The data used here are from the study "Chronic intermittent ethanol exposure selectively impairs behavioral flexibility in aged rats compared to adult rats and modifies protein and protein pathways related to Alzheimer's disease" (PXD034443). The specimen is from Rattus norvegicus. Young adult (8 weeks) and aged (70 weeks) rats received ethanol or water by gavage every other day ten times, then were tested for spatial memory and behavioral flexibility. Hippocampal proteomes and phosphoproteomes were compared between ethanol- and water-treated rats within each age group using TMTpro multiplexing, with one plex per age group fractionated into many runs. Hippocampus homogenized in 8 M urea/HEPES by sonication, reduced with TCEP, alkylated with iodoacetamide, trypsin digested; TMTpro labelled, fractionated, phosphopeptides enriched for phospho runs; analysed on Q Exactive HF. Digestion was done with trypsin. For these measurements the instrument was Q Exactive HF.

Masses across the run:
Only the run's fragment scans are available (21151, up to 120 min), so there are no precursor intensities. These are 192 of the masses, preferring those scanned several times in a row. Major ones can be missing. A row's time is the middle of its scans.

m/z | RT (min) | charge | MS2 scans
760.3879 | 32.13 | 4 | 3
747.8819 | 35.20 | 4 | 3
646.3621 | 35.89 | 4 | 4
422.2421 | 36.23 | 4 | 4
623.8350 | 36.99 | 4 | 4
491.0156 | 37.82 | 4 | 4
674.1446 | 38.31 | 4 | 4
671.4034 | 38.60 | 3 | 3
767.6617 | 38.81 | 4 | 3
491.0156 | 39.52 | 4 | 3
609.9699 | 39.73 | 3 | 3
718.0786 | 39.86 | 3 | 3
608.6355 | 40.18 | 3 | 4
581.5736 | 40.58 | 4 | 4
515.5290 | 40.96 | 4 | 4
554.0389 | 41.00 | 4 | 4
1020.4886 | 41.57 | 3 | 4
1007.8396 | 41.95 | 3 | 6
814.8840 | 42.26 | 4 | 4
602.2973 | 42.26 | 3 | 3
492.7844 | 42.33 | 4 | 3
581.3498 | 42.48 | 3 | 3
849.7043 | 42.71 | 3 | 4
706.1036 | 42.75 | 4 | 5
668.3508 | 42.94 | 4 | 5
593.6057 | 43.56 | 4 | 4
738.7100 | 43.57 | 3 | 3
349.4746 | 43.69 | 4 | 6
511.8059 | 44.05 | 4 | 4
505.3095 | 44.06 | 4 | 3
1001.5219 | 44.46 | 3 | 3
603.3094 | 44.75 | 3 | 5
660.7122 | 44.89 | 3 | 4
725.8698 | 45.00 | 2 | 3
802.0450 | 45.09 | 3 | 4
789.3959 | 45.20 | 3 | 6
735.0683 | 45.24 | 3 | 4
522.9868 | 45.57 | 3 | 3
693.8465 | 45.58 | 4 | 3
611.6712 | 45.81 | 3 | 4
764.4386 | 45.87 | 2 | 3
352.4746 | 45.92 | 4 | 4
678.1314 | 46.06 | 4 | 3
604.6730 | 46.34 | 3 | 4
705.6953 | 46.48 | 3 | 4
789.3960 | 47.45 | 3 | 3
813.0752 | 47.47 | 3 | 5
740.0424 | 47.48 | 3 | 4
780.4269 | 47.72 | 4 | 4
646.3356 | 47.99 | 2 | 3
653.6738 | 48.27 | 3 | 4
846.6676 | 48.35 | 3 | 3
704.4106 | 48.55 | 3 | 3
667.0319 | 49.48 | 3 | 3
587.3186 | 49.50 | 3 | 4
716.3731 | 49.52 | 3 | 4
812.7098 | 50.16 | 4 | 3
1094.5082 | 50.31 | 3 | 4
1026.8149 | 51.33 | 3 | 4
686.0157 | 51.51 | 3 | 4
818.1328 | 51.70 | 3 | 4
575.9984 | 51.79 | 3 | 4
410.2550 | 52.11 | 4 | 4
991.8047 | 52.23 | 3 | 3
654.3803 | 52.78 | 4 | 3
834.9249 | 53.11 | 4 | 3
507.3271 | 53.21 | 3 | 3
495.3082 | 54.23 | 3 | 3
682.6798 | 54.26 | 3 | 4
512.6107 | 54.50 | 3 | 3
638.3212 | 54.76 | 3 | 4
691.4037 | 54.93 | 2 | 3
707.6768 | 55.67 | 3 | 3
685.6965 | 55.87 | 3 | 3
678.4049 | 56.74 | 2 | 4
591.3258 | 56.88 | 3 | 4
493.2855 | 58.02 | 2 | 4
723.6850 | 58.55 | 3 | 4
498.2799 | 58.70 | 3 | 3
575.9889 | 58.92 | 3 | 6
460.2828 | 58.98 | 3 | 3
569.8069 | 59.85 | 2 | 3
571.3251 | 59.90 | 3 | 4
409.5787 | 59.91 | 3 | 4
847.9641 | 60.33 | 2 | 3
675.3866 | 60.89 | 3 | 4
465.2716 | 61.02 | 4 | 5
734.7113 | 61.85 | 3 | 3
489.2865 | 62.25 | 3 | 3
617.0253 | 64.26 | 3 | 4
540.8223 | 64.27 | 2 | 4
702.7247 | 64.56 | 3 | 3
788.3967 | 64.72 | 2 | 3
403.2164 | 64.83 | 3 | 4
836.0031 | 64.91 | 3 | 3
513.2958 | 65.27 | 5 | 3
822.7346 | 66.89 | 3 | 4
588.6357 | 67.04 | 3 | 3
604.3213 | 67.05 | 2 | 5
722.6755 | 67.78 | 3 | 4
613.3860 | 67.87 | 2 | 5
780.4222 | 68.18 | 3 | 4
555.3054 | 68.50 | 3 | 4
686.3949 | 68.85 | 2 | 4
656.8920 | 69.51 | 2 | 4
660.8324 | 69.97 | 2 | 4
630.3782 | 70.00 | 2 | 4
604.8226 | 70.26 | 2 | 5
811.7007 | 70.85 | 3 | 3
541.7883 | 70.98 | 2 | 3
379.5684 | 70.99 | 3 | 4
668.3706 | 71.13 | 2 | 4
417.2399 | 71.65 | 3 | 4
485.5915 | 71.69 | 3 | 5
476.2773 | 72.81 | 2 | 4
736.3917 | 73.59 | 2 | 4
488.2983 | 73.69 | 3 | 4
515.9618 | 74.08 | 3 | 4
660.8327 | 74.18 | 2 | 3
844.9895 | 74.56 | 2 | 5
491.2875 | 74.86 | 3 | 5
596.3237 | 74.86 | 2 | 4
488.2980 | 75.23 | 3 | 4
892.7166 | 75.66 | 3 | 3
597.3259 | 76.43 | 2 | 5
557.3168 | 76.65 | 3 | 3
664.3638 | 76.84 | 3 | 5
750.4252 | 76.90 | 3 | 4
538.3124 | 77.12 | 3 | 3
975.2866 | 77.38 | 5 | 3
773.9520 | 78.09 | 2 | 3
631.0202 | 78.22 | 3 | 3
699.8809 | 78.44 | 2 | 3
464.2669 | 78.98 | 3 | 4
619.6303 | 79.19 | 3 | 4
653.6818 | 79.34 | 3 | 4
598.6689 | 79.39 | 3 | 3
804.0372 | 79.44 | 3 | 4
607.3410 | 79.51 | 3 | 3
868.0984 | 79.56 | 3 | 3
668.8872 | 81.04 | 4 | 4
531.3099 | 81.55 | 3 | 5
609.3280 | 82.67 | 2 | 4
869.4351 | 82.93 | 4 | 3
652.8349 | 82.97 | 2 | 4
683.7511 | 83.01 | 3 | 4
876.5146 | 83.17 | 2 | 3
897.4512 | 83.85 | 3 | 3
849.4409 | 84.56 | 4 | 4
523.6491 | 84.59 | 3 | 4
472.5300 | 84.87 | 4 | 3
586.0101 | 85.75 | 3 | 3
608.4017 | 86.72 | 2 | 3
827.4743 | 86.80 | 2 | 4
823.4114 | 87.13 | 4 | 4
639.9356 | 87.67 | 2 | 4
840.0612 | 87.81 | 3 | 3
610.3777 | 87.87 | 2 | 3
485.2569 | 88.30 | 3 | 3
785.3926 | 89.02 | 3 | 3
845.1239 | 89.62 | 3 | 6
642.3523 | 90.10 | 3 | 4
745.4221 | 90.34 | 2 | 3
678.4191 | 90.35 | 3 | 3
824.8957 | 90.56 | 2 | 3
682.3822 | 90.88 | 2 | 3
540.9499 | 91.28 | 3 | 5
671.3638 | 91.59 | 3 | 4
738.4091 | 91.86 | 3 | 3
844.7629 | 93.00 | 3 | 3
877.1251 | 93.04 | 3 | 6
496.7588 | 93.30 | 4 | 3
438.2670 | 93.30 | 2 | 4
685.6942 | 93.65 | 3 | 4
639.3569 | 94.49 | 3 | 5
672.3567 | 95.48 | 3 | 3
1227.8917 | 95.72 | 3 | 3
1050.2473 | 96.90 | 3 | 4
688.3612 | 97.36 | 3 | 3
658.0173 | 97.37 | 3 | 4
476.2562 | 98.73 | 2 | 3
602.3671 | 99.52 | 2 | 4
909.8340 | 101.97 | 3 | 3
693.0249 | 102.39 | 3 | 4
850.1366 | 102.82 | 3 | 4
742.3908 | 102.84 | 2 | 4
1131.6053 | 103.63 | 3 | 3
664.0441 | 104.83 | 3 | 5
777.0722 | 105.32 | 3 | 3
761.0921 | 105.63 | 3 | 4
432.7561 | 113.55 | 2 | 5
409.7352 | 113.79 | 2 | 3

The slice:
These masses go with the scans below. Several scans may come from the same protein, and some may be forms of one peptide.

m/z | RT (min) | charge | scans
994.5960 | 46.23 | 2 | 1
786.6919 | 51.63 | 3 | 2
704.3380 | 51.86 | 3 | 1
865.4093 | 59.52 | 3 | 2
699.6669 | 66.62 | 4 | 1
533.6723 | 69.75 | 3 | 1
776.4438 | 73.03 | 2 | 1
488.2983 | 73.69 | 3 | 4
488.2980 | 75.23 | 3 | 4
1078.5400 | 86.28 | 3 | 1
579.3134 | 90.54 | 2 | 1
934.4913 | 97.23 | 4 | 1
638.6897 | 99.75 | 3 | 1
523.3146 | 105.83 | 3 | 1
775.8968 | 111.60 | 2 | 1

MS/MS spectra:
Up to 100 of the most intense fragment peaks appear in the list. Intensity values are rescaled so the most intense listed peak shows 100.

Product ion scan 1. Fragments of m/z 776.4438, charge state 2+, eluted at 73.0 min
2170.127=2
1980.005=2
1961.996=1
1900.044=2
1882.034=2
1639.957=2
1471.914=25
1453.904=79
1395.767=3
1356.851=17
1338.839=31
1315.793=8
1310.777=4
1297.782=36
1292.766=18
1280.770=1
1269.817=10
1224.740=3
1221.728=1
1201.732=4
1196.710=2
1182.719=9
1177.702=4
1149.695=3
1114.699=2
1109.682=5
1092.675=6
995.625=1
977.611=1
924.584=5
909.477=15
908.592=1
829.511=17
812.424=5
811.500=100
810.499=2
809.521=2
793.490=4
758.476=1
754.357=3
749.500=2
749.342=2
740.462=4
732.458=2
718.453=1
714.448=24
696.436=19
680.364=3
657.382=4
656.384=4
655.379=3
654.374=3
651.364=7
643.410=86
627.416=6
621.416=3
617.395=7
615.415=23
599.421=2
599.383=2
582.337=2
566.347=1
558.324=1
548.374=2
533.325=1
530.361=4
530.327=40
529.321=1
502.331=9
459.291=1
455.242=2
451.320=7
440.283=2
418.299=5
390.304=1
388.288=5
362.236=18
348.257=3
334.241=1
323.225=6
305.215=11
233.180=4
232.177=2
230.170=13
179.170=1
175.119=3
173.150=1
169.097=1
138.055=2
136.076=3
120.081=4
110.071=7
Putative peptide: [+304.2071]-GPALPPK[+304.2071]S[+79.9663]P, strong
Fragment ions: 169.097: int(PA), 305.215: whole tag, 334.241: a(1), 362.236: b(1), 455.242: y(5)++, 459.291: b(2), 502.331: a(3), 530.327: b(3), 530.361: int(PK[+304.2071]), 615.415: a(4), 617.395: y(3)-H3PO4, 627.416: int(PPK[+304.2071]), 643.410: b(4), 714.448: y(4)-H3PO4, 740.462: b(5), 811.500: y(5)-H3PO4, 812.424: y(4), 908.592: int(PALPPK[+304.2071]), 909.477: y(5), 924.584: y(6)-H3PO4, 995.625: y(7)-H3PO4, 1092.675: y(8)-H3PO4, 1269.817: b(7), 1338.839: b(8)-H3PO4

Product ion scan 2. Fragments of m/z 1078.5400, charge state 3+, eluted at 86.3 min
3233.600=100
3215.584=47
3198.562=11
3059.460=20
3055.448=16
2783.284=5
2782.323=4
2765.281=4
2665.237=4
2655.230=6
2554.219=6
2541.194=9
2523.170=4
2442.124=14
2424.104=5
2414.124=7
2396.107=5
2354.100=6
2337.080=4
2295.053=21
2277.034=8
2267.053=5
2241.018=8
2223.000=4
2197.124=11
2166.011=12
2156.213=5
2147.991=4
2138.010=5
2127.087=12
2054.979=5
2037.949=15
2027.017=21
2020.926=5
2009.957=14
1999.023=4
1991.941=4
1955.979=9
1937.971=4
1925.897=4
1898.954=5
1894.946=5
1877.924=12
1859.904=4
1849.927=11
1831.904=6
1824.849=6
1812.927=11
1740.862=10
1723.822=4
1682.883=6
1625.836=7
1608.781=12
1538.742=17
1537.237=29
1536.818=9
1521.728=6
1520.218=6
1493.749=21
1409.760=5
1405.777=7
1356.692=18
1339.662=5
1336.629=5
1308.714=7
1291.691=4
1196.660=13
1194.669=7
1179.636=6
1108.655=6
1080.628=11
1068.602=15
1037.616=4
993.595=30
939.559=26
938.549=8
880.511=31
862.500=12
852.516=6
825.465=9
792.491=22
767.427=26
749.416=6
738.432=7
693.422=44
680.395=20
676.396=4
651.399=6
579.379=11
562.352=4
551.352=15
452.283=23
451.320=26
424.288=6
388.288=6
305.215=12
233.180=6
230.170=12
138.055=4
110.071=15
Putative peptide: [+304.2071]-FVESILSNNTTDDHC[+57.0215]QEFVNQK[+304.2071], very strong
Fragment ions: 110.071: H immonium, 305.215: whole tag, 424.288: a(1), 451.320: y(1), 452.283: b(1), 551.352: b(2), 562.352: y(2)-NH3, 579.379: y(2), 676.396: y(3)-NH3, 680.395: b(3), 693.422: y(3), 749.416: b(4)-H2O, 767.427: b(4), 792.491: y(4), 852.516: a(5), 862.500: b(5)-H2O, 880.511: b(5), 939.559: y(5), 993.595: b(6), 1068.602: y(6), 1080.628: b(7), 1179.636: y(7)-NH3, 1194.669: b(8), 1196.660: y(7), 1291.691: b(9)-NH3, 1308.714: b(9), 1339.662: y(8)-NH3, 1356.692: y(8), 1409.760: b(10), 1493.749: y(9), 1608.781: y(10), 1625.836: b(12), 1740.862: b(13), 1824.849: y(12), 1849.927: a(14), 1859.904: b(14)-H2O, 1877.924: b(14), 1925.897: y(13), 2009.957: a(15), 2020.926: b(15)-NH3, 2037.949: b(15), 2138.010: a(16), 2147.991: b(16)-H2O, 2166.011: b(16), 2223.000: y(16)-H2O, 2241.018: y(16), 2267.053: a(17), 2277.034: b(17)-H2O, 2295.053: b(17), 2337.080: y(17)-NH3, 2354.100: y(17), 2414.124: a(18), 2424.104: b(18)-H2O, 2442.124: b(18), 2523.170: b(19)-H2O, 2541.194: b(19), 2554.219: y(19), 2655.230: b(20), 2665.237: y(20)-H2O, 2765.281: b(21)-H2O, 2782.323: y(21), 2783.284: b(21), 3233.600: p

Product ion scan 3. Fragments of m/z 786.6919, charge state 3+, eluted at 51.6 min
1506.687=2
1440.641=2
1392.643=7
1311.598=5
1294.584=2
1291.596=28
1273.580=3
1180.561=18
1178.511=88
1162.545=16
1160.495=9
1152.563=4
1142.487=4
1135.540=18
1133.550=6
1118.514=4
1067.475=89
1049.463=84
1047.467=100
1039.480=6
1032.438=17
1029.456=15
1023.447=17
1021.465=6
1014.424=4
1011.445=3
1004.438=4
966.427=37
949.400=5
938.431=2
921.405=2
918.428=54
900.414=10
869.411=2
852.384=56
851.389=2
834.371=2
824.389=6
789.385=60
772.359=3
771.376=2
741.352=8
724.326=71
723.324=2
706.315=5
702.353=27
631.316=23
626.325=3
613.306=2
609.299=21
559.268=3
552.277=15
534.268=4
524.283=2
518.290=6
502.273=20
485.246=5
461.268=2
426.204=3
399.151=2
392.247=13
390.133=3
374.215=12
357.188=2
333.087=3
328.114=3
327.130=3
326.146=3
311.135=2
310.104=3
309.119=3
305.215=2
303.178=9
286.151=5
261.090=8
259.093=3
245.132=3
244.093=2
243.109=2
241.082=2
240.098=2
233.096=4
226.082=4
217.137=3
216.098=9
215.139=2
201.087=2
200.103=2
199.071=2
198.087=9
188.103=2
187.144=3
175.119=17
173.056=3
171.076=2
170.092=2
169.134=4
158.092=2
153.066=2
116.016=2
Putative peptide: [+304.2071]-SC[+57.0215]GDQNTLMEESAEQAQR, very strong
Fragment ions: 158.092: y(1)-NH3, 173.056: int(GD), 175.119: y(1), 187.144: int(TL-CO), 188.103: int(NT-CO), 198.087: int(NT-H2O), 200.103: int(QA), 201.087: int(AE), 215.139: int(TL), 216.098: int(NT), 217.137: int(LM-CO), 233.096: int(ME-CO), 241.082: int(EE-H2O), 243.109: int(QN), 244.093: int(DQ), 245.132: int(LM), 259.093: int(EE), 261.090: int(ME), 286.151: y(2)-NH3, 303.178: y(2), 305.215: whole tag, 333.087: int(C[+57.0215]GD), 357.188: y(3)-NH3, 374.215: y(3), 390.133: int(MEE), 392.247: b(1), 485.246: y(4)-NH3, 502.273: y(4), 524.283: a(2), 534.268: b(2)-H2O, 552.277: b(2), 609.299: b(3), 613.306: y(5)-H2O, 631.316: y(5), 702.353: y(6), 706.315: b(4)-H2O, 724.326: b(4), 771.376: y(7)-H2O, 772.359: y(7)-NH3, 789.385: y(7), 824.389: a(5), 834.371: b(5)-H2O, 852.384: b(5), 900.414: y(8)-H2O, 918.428: y(8), 938.431: a(6), 949.400: b(6)-NH3, 966.427: b(6), 1029.456: y(9)-H2O, 1039.480: a(7), 1047.467: y(9), 1049.463: b(7)-H2O, 1067.475: b(7), 1152.563: a(8), 1160.495: y(10)-H2O, 1162.545: b(8)-H2O, 1178.511: y(10), 1180.561: b(8), 1273.580: y(11)-H2O, 1291.596: y(11), 1294.584: b(9)-NH3, 1311.598: b(9), 1392.643: y(12), 1440.641: b(10), 1506.687: y(13)

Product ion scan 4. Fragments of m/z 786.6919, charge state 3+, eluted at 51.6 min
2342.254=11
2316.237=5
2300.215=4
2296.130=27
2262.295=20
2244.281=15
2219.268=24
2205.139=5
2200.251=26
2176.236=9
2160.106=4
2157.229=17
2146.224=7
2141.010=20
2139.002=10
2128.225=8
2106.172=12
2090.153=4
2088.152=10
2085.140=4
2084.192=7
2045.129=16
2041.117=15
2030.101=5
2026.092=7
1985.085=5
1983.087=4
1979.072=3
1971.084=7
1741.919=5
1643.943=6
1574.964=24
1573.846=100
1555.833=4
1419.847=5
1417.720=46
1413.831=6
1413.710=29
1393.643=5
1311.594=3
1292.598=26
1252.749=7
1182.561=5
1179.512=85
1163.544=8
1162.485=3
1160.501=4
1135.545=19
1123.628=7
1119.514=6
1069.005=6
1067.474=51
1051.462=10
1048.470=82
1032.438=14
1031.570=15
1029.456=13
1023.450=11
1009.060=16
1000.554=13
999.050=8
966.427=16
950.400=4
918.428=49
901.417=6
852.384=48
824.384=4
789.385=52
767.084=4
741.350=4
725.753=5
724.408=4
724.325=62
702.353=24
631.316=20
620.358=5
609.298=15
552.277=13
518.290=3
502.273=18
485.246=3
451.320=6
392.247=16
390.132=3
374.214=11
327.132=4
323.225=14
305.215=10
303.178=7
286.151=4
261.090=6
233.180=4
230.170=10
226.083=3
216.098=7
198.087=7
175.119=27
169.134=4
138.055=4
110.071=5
The same precursor as scan 3 and at about the same time. Shared peaks include scan 3's y(1), y(2), y(3), y(4), y(5), y(6), y(7) and y(8).
Putative peptide: [+304.2071]-SC[+57.0215]GDQNTLMEESAEQAQR, very strong
Fragment ions: 175.119: y(1), 286.151: y(2)-NH3, 303.178: y(2), 305.215: whole tag, 374.214: y(3), 390.132: int(MEE), 392.247: b(1), 485.246: y(4)-NH3, 502.273: y(4), 552.277: b(2), 609.298: b(3), 631.316: y(5), 702.353: y(6), 724.325: b(4), 789.385: y(7), 824.384: a(5), 852.384: b(5), 918.428: y(8), 966.427: b(6), 1029.456: y(9)-H2O, 1067.474: b(7), 1160.501: y(10)-H2O, 1311.594: b(9)

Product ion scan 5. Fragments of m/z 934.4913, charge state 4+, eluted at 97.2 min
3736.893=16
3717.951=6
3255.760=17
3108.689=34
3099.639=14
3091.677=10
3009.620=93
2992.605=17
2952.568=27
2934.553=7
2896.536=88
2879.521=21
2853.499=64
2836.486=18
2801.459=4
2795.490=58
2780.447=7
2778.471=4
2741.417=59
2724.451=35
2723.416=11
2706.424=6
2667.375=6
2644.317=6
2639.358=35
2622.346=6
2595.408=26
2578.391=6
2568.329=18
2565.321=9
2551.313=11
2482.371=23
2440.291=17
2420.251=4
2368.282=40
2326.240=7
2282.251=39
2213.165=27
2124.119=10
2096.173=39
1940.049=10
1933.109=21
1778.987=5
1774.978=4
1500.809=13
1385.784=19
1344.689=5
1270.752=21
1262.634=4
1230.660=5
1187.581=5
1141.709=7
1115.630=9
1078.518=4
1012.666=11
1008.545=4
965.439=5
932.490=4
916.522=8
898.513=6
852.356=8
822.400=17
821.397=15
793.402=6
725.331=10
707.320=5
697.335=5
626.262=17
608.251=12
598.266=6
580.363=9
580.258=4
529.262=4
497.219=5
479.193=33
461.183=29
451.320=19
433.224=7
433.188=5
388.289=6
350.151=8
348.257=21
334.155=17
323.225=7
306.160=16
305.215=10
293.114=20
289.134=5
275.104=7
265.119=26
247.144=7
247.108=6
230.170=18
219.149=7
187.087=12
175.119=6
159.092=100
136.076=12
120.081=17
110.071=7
Putative peptide: EYWFVLTAENLSWYK[+304.2071]DDEEK[+304.2071]EK[+304.2071], very strong
Fragment ions: 120.081: F immonium, 136.076: Y immonium, 159.092: W immonium, 265.119: a(2), 275.104: b(2)-H2O, 293.114: b(2), 305.215: whole tag, 433.224: int(WFV), 451.320: y(1), 461.183: b(3)-H2O, 479.193: b(3), 497.219: int(YWF), 580.363: y(2), 598.266: a(4), 608.251: b(4)-H2O, 626.262: b(4), 697.335: a(5), 707.320: b(5)-H2O, 725.331: b(5), 1012.666: y(3), 1141.709: y(4), 1270.752: y(5), 1385.784: y(6), 1500.809: y(7), 1933.109: y(8), 2096.173: y(9), 2282.251: y(10), 2482.371: y(12), 2578.391: y(13)-H2O, 2778.471: y(15)-H2O, 2879.521: y(16)-H2O, 2992.605: y(17)-H2O, 3091.677: y(18)-H2O

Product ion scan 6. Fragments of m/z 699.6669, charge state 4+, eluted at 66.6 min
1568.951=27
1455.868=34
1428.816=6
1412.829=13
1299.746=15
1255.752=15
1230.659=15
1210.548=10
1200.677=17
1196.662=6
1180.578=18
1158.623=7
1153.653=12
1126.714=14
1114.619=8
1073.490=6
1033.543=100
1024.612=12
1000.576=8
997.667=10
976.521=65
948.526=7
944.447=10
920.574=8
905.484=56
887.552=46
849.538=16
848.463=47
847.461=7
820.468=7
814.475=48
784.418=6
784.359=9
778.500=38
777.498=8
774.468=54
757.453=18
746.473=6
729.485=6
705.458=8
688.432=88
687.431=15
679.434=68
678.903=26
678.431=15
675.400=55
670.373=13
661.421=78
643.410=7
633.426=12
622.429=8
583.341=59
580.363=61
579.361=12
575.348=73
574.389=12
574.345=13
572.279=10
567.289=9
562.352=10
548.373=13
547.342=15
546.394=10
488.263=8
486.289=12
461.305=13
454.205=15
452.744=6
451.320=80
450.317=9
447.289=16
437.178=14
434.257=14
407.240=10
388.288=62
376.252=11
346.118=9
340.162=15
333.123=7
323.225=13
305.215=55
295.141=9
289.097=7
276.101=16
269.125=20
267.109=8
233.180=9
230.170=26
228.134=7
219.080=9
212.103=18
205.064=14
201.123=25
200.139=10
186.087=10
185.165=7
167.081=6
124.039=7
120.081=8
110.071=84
Putative peptide: DLK[+304.2071]PNGANILVTEENK[+304.2071]K[+304.2071], very strong
Fragment ions: 201.123: a(2), 305.215: whole tag, 451.320: y(1), 633.426: a(3), 643.410: b(3)-H2O, 661.421: b(3), 678.903: y(6)++, 997.667: y(3), 1000.576: b(7), 1114.619: b(8), 1126.714: y(4), 1255.752: y(5), 1455.868: y(7), 1568.951: y(8)

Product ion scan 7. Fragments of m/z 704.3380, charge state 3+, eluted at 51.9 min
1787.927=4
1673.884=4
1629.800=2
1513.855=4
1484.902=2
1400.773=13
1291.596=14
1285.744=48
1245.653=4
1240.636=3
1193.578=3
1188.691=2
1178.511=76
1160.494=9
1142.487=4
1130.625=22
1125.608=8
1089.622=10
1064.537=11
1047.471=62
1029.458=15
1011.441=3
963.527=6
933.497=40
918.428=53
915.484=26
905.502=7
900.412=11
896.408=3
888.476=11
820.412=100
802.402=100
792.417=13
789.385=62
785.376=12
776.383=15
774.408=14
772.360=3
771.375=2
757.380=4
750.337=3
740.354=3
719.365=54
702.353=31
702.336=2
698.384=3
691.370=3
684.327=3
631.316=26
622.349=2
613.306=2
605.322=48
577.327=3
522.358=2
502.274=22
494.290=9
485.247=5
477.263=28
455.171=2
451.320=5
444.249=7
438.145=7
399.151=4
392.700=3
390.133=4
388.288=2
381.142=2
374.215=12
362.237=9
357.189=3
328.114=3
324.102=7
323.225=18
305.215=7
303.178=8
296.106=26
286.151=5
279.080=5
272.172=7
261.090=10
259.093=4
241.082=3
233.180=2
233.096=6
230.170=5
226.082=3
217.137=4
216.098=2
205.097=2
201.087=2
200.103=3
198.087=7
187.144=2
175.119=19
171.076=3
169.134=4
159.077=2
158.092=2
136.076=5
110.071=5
Compared with scan 3, this peptide measures about 247.06 Da lighter. Recurring here: scan 3's y(4), y(5), y(6), y(7), y(8), y(9), y(10) and y(11). Moved by the same mass: that scan's b(3) to 362.237 (b(1) here), b(4) to 477.263 (b(2) here), b(5) to 605.322 (b(3) here), b(6) to 719.365 (b(4) here), b(7) to 820.412 (b(5) here).
Putative peptide: [+304.2071]-GDQNTLMEESAEQAQR, very strong
Fragment ions: 158.092: y(1)-NH3, 159.077: int(SA), 175.119: y(1), 198.087: int(NT-H2O), 200.103: int(QA), 201.087: int(AE), 216.098: int(NT), 233.096: int(ME-CO), 241.082: int(EE-H2O), 259.093: int(EE), 261.090: int(ME), 286.151: y(2)-NH3, 303.178: y(2), 305.215: whole tag, 357.189: y(3)-NH3, 362.237: b(1), 374.215: y(3), 390.133: int(MEE), 477.263: b(2), 485.247: y(4)-NH3, 502.274: y(4), 577.327: a(3), 605.322: b(3), 613.306: y(5)-H2O, 631.316: y(5), 691.370: a(4), 702.336: b(4)-NH3, 702.353: y(6), 719.365: b(4), 771.375: y(7)-H2O, 772.360: y(7)-NH3, 789.385: y(7), 792.417: a(5), 802.402: b(5)-H2O, 820.412: b(5), 900.412: y(8)-H2O, 905.502: a(6), 915.484: b(6)-H2O, 918.428: y(8), 933.497: b(6), 1029.458: y(9)-H2O, 1047.471: y(9), 1064.537: b(7), 1160.494: y(10)-H2O, 1178.511: y(10), 1193.578: b(8), 1291.596: y(11)

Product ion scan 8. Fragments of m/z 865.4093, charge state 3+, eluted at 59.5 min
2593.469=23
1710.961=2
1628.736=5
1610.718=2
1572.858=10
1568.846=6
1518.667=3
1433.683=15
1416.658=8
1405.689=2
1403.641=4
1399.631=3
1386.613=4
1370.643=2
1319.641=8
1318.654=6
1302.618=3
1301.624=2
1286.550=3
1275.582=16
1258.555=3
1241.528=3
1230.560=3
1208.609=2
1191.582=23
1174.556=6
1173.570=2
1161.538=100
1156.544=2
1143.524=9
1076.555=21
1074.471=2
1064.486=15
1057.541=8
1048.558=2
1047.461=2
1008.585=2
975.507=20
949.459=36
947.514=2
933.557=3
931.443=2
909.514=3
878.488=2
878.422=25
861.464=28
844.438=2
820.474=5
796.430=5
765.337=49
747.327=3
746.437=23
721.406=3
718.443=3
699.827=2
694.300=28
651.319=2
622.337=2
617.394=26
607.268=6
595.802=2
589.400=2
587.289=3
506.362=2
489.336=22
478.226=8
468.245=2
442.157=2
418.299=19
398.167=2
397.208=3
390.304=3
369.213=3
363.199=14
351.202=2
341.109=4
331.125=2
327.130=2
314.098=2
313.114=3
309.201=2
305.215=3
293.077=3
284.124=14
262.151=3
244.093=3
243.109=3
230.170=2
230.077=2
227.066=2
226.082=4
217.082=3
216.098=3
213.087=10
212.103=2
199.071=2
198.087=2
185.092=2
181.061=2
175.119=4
Putative peptide: [+304.2071]-LAQEDNTDQNPDALASEDTSR, very strong
Fragment ions: 175.119: y(1), 185.092: int(PD-CO), 198.087: int(NT-H2O), 199.071: int(TD-H2O), 212.103: int(NP), 213.087: int(PD), 216.098: int(NT), 217.082: int(TD), 230.077: int(DN), 243.109: int(QN), 244.093: int(DQ), 262.151: y(2), 284.124: int(PDA), 305.215: whole tag, 313.114: int(DNT-H2O), 327.130: int(NPD), 331.125: int(DNT), 363.199: y(3), 390.304: a(1), 397.208: int(PDAL), 398.167: int(NPDA), 418.299: b(1), 468.245: int(PDALA), 478.226: y(4), 489.336: b(2), 589.400: a(3), 607.268: y(5), 617.394: b(3), 694.300: y(6), 718.443: a(4), 746.437: b(4), 747.327: y(7)-H2O, 765.337: y(7), 844.438: b(5)-NH3, 861.464: b(5), 878.422: y(8), 931.443: y(9)-H2O, 947.514: a(6), 949.459: y(9), 975.507: b(6), 1047.461: y(10)-NH3, 1048.558: a(7), 1064.486: y(10), 1076.555: b(7), 1143.524: y(11)-H2O, 1161.538: y(11), 1173.570: b(8)-H2O, 1174.556: b(8)-NH3, 1191.582: b(8), 1258.555: y(12)-NH3, 1275.582: y(12), 1301.624: b(9)-H2O, 1302.618: b(9)-NH3, 1319.641: b(9), 1386.613: y(13)-NH3, 1403.641: y(13), 1405.689: a(10), 1416.658: b(10)-NH3, 1433.683: b(10), 1518.667: y(14), 1628.736: b(12)-NH3

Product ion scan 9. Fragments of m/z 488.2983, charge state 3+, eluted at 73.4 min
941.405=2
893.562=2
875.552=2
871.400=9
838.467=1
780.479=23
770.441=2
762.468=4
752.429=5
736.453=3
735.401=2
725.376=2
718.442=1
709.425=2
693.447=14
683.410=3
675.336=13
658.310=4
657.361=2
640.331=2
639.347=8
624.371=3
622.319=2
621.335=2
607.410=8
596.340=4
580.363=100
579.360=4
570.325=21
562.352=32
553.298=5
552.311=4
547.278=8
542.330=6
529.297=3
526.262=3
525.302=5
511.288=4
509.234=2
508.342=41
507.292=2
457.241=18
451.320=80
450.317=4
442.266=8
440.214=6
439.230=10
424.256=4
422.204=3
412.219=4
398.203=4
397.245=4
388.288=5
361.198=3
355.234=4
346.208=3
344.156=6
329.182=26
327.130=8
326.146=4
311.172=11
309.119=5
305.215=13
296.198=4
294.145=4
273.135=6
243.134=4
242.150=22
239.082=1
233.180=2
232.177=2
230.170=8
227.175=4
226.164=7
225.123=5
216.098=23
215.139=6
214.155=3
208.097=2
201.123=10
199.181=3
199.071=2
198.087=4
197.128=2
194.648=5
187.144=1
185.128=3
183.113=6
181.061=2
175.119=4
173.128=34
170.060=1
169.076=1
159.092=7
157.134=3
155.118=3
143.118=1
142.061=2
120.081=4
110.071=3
Putative peptide: LQSQLLSIEK[+304.2071], moderate; else LQSQLLSLEK[+304.2071], very weak
Fragment ions, assuming the first: 173.128: int(LS-CO), 183.113: int(LS-H2O), 198.087: int(QS-H2O), 199.181: int(LL-CO), 201.123: int(LS), 214.155: a(2), 215.139: int(IE-CO), 216.098: int(QS), 225.123: b(2)-NH3, 226.164: y(1)++, 227.175: int(LL), 242.150: b(2), 243.134: int(IE), 305.215: whole tag, 311.172: b(3)-H2O, 326.146: int(QSQ-H2O), 329.182: b(3), 344.156: int(QSQ), 355.234: int(QLL), 439.230: b(4)-H2O, 440.214: b(4)-NH3, 442.266: int(SQLL), 451.320: y(1), 457.241: b(4), 542.330: a(5), 552.311: b(5)-H2O, 553.298: b(5)-NH3, 562.352: y(2)-H2O, 570.325: b(5), 580.363: y(2), 683.410: b(6), 693.447: y(3), 752.429: b(7)-H2O, 762.468: y(4)-H2O, 770.441: b(7), 780.479: y(4), 875.552: y(5)-H2O, 893.562: y(5)

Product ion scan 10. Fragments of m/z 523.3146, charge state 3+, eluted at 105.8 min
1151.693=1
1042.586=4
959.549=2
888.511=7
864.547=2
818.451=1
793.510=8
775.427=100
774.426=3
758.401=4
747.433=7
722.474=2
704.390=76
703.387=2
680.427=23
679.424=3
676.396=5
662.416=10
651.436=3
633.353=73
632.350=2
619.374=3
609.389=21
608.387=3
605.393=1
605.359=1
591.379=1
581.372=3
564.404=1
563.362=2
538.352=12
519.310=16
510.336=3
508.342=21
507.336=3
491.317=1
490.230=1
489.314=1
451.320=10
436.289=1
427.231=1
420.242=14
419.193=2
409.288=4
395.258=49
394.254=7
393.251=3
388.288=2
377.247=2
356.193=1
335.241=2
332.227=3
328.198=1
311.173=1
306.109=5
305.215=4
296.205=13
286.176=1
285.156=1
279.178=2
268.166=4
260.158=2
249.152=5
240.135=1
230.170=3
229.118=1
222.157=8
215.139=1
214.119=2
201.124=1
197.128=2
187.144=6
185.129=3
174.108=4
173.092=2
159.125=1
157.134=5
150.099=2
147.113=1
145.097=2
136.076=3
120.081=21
Putative peptide: [+304.2071]-NNELIATGK[+304.2071], strong
Fragment ions: 268.166: int(IAT-H2O), 286.176: int(IAT), 305.215: whole tag, 451.320: y(1), 491.317: y(2)-NH3, 508.342: y(2), 591.379: y(3)-H2O, 609.389: y(3), 662.416: y(4)-H2O, 680.427: y(4), 747.433: a(4), 758.401: b(4)-NH3, 775.427: b(4), 793.510: y(5), 888.511: b(5), 959.549: b(6), 1042.586: b(7)-H2O

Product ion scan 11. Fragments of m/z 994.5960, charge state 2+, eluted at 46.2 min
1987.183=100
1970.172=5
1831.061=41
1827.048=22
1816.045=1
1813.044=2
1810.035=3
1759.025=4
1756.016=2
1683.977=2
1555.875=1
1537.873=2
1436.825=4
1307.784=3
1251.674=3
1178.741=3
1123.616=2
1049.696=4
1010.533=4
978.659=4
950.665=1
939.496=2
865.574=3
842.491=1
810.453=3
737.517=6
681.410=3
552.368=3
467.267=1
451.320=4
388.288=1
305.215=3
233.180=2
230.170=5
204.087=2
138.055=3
Putative peptide: [+304.2071]-K[+304.2071]QLAEEETK[+304.2071], very strong
Fragment ions: 305.215: whole tag, 451.320: y(1), 552.368: y(2), 681.410: y(3), 737.517: b(1), 810.453: y(4), 865.574: b(2), 939.496: y(5), 950.665: a(3), 978.659: b(3), 1010.533: y(6), 1049.696: b(4), 1123.616: y(7), 1178.741: b(5), 1251.674: y(8), 1307.784: b(6), 1436.825: b(7), 1537.873: b(8)

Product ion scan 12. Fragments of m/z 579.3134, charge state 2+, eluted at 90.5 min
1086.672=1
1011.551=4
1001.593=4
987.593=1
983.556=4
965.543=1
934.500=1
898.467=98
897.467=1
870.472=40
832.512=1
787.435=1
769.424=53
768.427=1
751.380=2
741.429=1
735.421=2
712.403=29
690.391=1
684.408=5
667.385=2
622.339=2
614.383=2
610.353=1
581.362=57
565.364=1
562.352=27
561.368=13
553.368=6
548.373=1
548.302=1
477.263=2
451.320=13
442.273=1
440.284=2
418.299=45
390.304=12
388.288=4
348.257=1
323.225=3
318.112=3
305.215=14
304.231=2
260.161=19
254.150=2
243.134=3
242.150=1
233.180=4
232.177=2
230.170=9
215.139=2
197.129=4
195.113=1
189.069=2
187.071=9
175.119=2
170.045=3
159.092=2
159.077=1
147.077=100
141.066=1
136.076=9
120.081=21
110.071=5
Putative peptide: [+304.2071]-LYMGEIQ, very strong
Fragment ions: 136.076: Y immonium, 147.077: y(1), 159.077: int(GE-CO), 187.071: int(GE), 189.069: int(MG), 242.150: y(2)-H2O, 243.134: y(2)-NH3, 260.161: y(2), 305.215: whole tag, 318.112: int(MGE), 390.304: a(1), 418.299: b(1), 553.368: a(2), 581.362: b(2), 684.408: a(3), 712.403: b(3), 741.429: a(4), 769.424: b(4), 870.472: a(5), 898.467: b(5), 983.556: a(6), 1011.551: b(6)

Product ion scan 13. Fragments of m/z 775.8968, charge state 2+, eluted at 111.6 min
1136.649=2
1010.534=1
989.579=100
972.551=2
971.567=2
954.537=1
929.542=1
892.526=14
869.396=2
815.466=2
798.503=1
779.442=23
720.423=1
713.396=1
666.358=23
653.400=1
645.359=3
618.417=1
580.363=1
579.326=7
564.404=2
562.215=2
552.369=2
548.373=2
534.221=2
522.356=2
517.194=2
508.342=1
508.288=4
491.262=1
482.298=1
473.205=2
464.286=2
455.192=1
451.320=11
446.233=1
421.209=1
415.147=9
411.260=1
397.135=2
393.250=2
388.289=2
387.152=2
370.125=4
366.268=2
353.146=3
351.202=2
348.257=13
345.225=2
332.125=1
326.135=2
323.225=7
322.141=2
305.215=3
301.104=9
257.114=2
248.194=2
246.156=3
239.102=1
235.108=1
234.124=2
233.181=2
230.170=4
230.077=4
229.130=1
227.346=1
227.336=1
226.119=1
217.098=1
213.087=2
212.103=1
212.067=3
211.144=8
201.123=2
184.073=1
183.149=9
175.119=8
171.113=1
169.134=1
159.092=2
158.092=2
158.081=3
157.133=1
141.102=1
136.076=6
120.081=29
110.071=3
Putative peptide: unidentified

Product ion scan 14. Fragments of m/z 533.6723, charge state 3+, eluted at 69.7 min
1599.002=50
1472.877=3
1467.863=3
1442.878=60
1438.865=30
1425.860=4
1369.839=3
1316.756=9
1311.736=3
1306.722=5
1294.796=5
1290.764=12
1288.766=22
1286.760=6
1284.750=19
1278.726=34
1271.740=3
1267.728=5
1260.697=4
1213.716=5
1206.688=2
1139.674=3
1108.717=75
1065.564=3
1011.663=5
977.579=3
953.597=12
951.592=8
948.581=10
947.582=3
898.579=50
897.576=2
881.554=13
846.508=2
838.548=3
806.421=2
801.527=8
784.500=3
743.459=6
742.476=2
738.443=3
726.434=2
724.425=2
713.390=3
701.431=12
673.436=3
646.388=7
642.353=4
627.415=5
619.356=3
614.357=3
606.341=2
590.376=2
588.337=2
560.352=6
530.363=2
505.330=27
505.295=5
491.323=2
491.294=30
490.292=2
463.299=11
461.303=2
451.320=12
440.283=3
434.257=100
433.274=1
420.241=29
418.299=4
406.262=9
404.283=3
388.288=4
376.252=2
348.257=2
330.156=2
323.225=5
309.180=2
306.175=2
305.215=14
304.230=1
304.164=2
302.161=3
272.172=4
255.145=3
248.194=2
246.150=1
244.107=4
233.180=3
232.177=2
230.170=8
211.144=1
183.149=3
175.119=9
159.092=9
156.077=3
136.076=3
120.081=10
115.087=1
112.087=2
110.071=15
Putative peptide: [+304.2071]-WPLPPK[+304.2071]PR, very strong
Fragment ions: 112.087: R-NH3 immonium, 159.092: W immonium, 175.119: y(1), 255.145: y(2)-NH3, 272.172: y(2), 305.215: whole tag, 463.299: a(1), 491.294: b(1), 560.352: a(2), 627.415: int(PPK[+304.2071]), 673.436: a(3), 701.431: b(3), 784.500: y(4)-NH3, 801.527: y(4), 881.554: y(5)-NH3, 898.579: y(5), 1011.663: y(6), 1108.717: y(7), 1599.002: p

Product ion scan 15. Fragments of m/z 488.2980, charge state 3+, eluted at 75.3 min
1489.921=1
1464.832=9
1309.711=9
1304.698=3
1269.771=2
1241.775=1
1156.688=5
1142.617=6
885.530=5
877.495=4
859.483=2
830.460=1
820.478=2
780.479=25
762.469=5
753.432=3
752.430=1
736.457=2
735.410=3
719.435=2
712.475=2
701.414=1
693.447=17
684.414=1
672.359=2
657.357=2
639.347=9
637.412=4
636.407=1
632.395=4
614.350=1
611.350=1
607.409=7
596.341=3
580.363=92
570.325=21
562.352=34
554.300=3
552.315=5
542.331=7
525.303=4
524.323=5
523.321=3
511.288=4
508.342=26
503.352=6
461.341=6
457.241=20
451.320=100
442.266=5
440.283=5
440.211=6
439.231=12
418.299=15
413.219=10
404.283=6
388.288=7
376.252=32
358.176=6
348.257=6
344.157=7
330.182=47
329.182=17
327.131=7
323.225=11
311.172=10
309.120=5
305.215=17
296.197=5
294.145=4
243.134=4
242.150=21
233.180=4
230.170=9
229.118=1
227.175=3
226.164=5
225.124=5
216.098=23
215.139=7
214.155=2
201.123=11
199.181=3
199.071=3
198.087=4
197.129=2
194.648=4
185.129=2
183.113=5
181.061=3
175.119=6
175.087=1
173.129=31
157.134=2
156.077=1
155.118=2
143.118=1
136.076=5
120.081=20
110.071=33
Putative peptide: LQSQLLSIEK[+304.2071], moderate; else LQSQLLSLEK[+304.2071], very weak
Fragment ions, assuming the first: 173.129: int(LS-CO), 183.113: int(LS-H2O), 198.087: int(QS-H2O), 199.181: int(LL-CO), 201.123: int(LS), 214.155: a(2), 215.139: int(IE-CO), 216.098: int(QS), 225.124: b(2)-NH3, 226.164: y(1)++, 227.175: int(LL), 242.150: b(2), 243.134: int(IE), 305.215: whole tag, 311.172: b(3)-H2O, 329.182: b(3), 344.157: int(QSQ), 439.231: b(4)-H2O, 440.211: b(4)-NH3, 442.266: int(SQLL), 451.320: y(1), 457.241: b(4), 542.331: a(5), 552.315: b(5)-H2O, 562.352: y(2)-H2O, 570.325: b(5), 580.363: y(2), 693.447: y(3), 752.430: b(7)-H2O, 762.469: y(4)-H2O, 780.479: y(4)

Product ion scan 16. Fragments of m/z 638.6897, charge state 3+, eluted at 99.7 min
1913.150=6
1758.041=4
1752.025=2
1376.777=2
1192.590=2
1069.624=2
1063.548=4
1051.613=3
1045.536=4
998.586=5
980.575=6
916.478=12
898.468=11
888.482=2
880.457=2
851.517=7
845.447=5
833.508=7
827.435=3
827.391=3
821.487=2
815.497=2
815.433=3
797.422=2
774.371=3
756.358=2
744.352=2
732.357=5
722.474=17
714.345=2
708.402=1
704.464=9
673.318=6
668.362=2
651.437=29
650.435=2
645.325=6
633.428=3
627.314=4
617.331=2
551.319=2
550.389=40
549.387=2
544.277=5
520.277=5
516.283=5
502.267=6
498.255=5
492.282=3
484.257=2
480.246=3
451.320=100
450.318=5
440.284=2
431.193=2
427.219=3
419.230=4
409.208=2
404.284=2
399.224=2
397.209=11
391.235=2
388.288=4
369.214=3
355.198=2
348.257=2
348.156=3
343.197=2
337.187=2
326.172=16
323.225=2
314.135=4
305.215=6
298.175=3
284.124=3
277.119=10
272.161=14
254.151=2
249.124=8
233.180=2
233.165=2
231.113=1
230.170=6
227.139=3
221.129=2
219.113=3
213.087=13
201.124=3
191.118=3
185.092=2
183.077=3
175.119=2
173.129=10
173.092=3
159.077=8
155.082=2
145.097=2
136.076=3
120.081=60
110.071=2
Putative peptide: TGLFTPDLAFEATVK[+304.2071], very strong
Fragment ions: 120.081: F immonium, 145.097: int(AT-CO), 155.082: int(AT-H2O), 159.077: b(2), 173.092: int(AT), 173.129: int(TV-CO), 185.092: int(PD-CO), 191.118: int(AF-CO), 201.124: int(TV), 213.087: int(PD), 219.113: int(AF), 221.129: int(FT-CO), 231.113: int(FT-H2O), 249.124: int(FT), 254.151: b(3)-H2O, 272.161: b(3), 277.119: int(FE), 305.215: whole tag, 314.135: int(TPD), 326.172: int(PDL), 348.156: int(AFE), 391.235: a(4), 397.209: int(PDLA), 419.230: b(4), 427.219: int(TPDL), 451.320: y(1), 492.282: a(5), 502.267: b(5)-H2O, 520.277: b(5), 544.277: int(PDLAF), 550.389: y(2), 617.331: b(6), 633.428: y(3)-H2O, 651.437: y(3), 673.318: int(PDLAFE), 704.464: y(4)-H2O, 714.345: b(7)-H2O, 722.474: y(4), 732.357: b(7), 827.435: b(8)-H2O, 833.508: y(5)-H2O, 845.447: b(8), 851.517: y(5), 888.482: a(9), 898.468: b(9)-H2O, 916.478: b(9), 980.575: y(6)-H2O, 998.586: y(6), 1045.536: b(10)-H2O, 1051.613: y(7)-H2O, 1063.548: b(10), 1069.624: y(7), 1192.590: b(11), 1376.777: y(10)-H2O

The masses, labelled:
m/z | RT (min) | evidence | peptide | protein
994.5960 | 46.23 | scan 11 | [+304.2071]-K[+304.2071]QLAEEETK[+304.2071] | Huwe1
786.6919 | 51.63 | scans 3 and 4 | [+304.2071]-SC[+57.0215]GDQNTLMEESAEQAQR | Dnm1
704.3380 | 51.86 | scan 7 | [+304.2071]-GDQNTLMEESAEQAQR | Dnm1
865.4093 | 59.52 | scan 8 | [+304.2071]-LAQEDNTDQNPDALASEDTSR | Zwint
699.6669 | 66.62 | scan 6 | DLK[+304.2071]PNGANILVTEENK[+304.2071]K[+304.2071] | Huwe1
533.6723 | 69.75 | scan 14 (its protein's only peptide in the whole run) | [+304.2071]-WPLPPK[+304.2071]PR | Senp3 (rests on one peptide)
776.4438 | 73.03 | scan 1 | [+304.2071]-GPALPPK[+304.2071]S[+79.9663]P | Zwint
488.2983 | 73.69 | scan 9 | LQSQLLSIEK[+304.2071] (I or L uncertain) | Dnm1 (or a close relative)
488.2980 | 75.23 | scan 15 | LQSQLLSIEK[+304.2071] (I or L uncertain) | Dnm1 (or a close relative)
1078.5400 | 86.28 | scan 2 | [+304.2071]-FVESILSNNTTDDHC[+57.0215]QEFVNQK[+304.2071] | Huwe1
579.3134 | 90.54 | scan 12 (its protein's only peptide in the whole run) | [+304.2071]-LYMGEIQ | Snrnp40 (rests on one peptide)
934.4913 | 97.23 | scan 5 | EYWFVLTAENLSWYK[+304.2071]DDEEK[+304.2071]EK[+304.2071] | Dnm1
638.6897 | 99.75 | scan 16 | TGLFTPDLAFEATVK[+304.2071] | Dnm1
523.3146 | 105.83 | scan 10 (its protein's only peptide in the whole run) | [+304.2071]-NNELIATGK[+304.2071] | cyr61 (rests on one peptide)
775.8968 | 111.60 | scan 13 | not assigned | -

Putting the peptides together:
- Scans 1 and 8: 2 peptides of Outer kinetochore KNL1 complex subunit ZWINT (Zwint, Q8VIL3). These scans cover residues 88-108 and 258-266 of its 266 residues.
- Scans 2, 6 and 11: 3 peptides of E3 ubiquitin-protein ligase HUWE1 (Huwe1, P51593). These scans cover residues 852-873, 2772-2780 and 4268-4284 of its 4454 residues.
- Scans 3, 4, 5, 7, 9, 15 and 16: 5 peptides of Dynamin-1 (Dnm1, P21575). These scans cover residues 300-309, 400-414, 540-561 and 707-724 of its 864 residues. 1 of the peptides could also come from a close relative.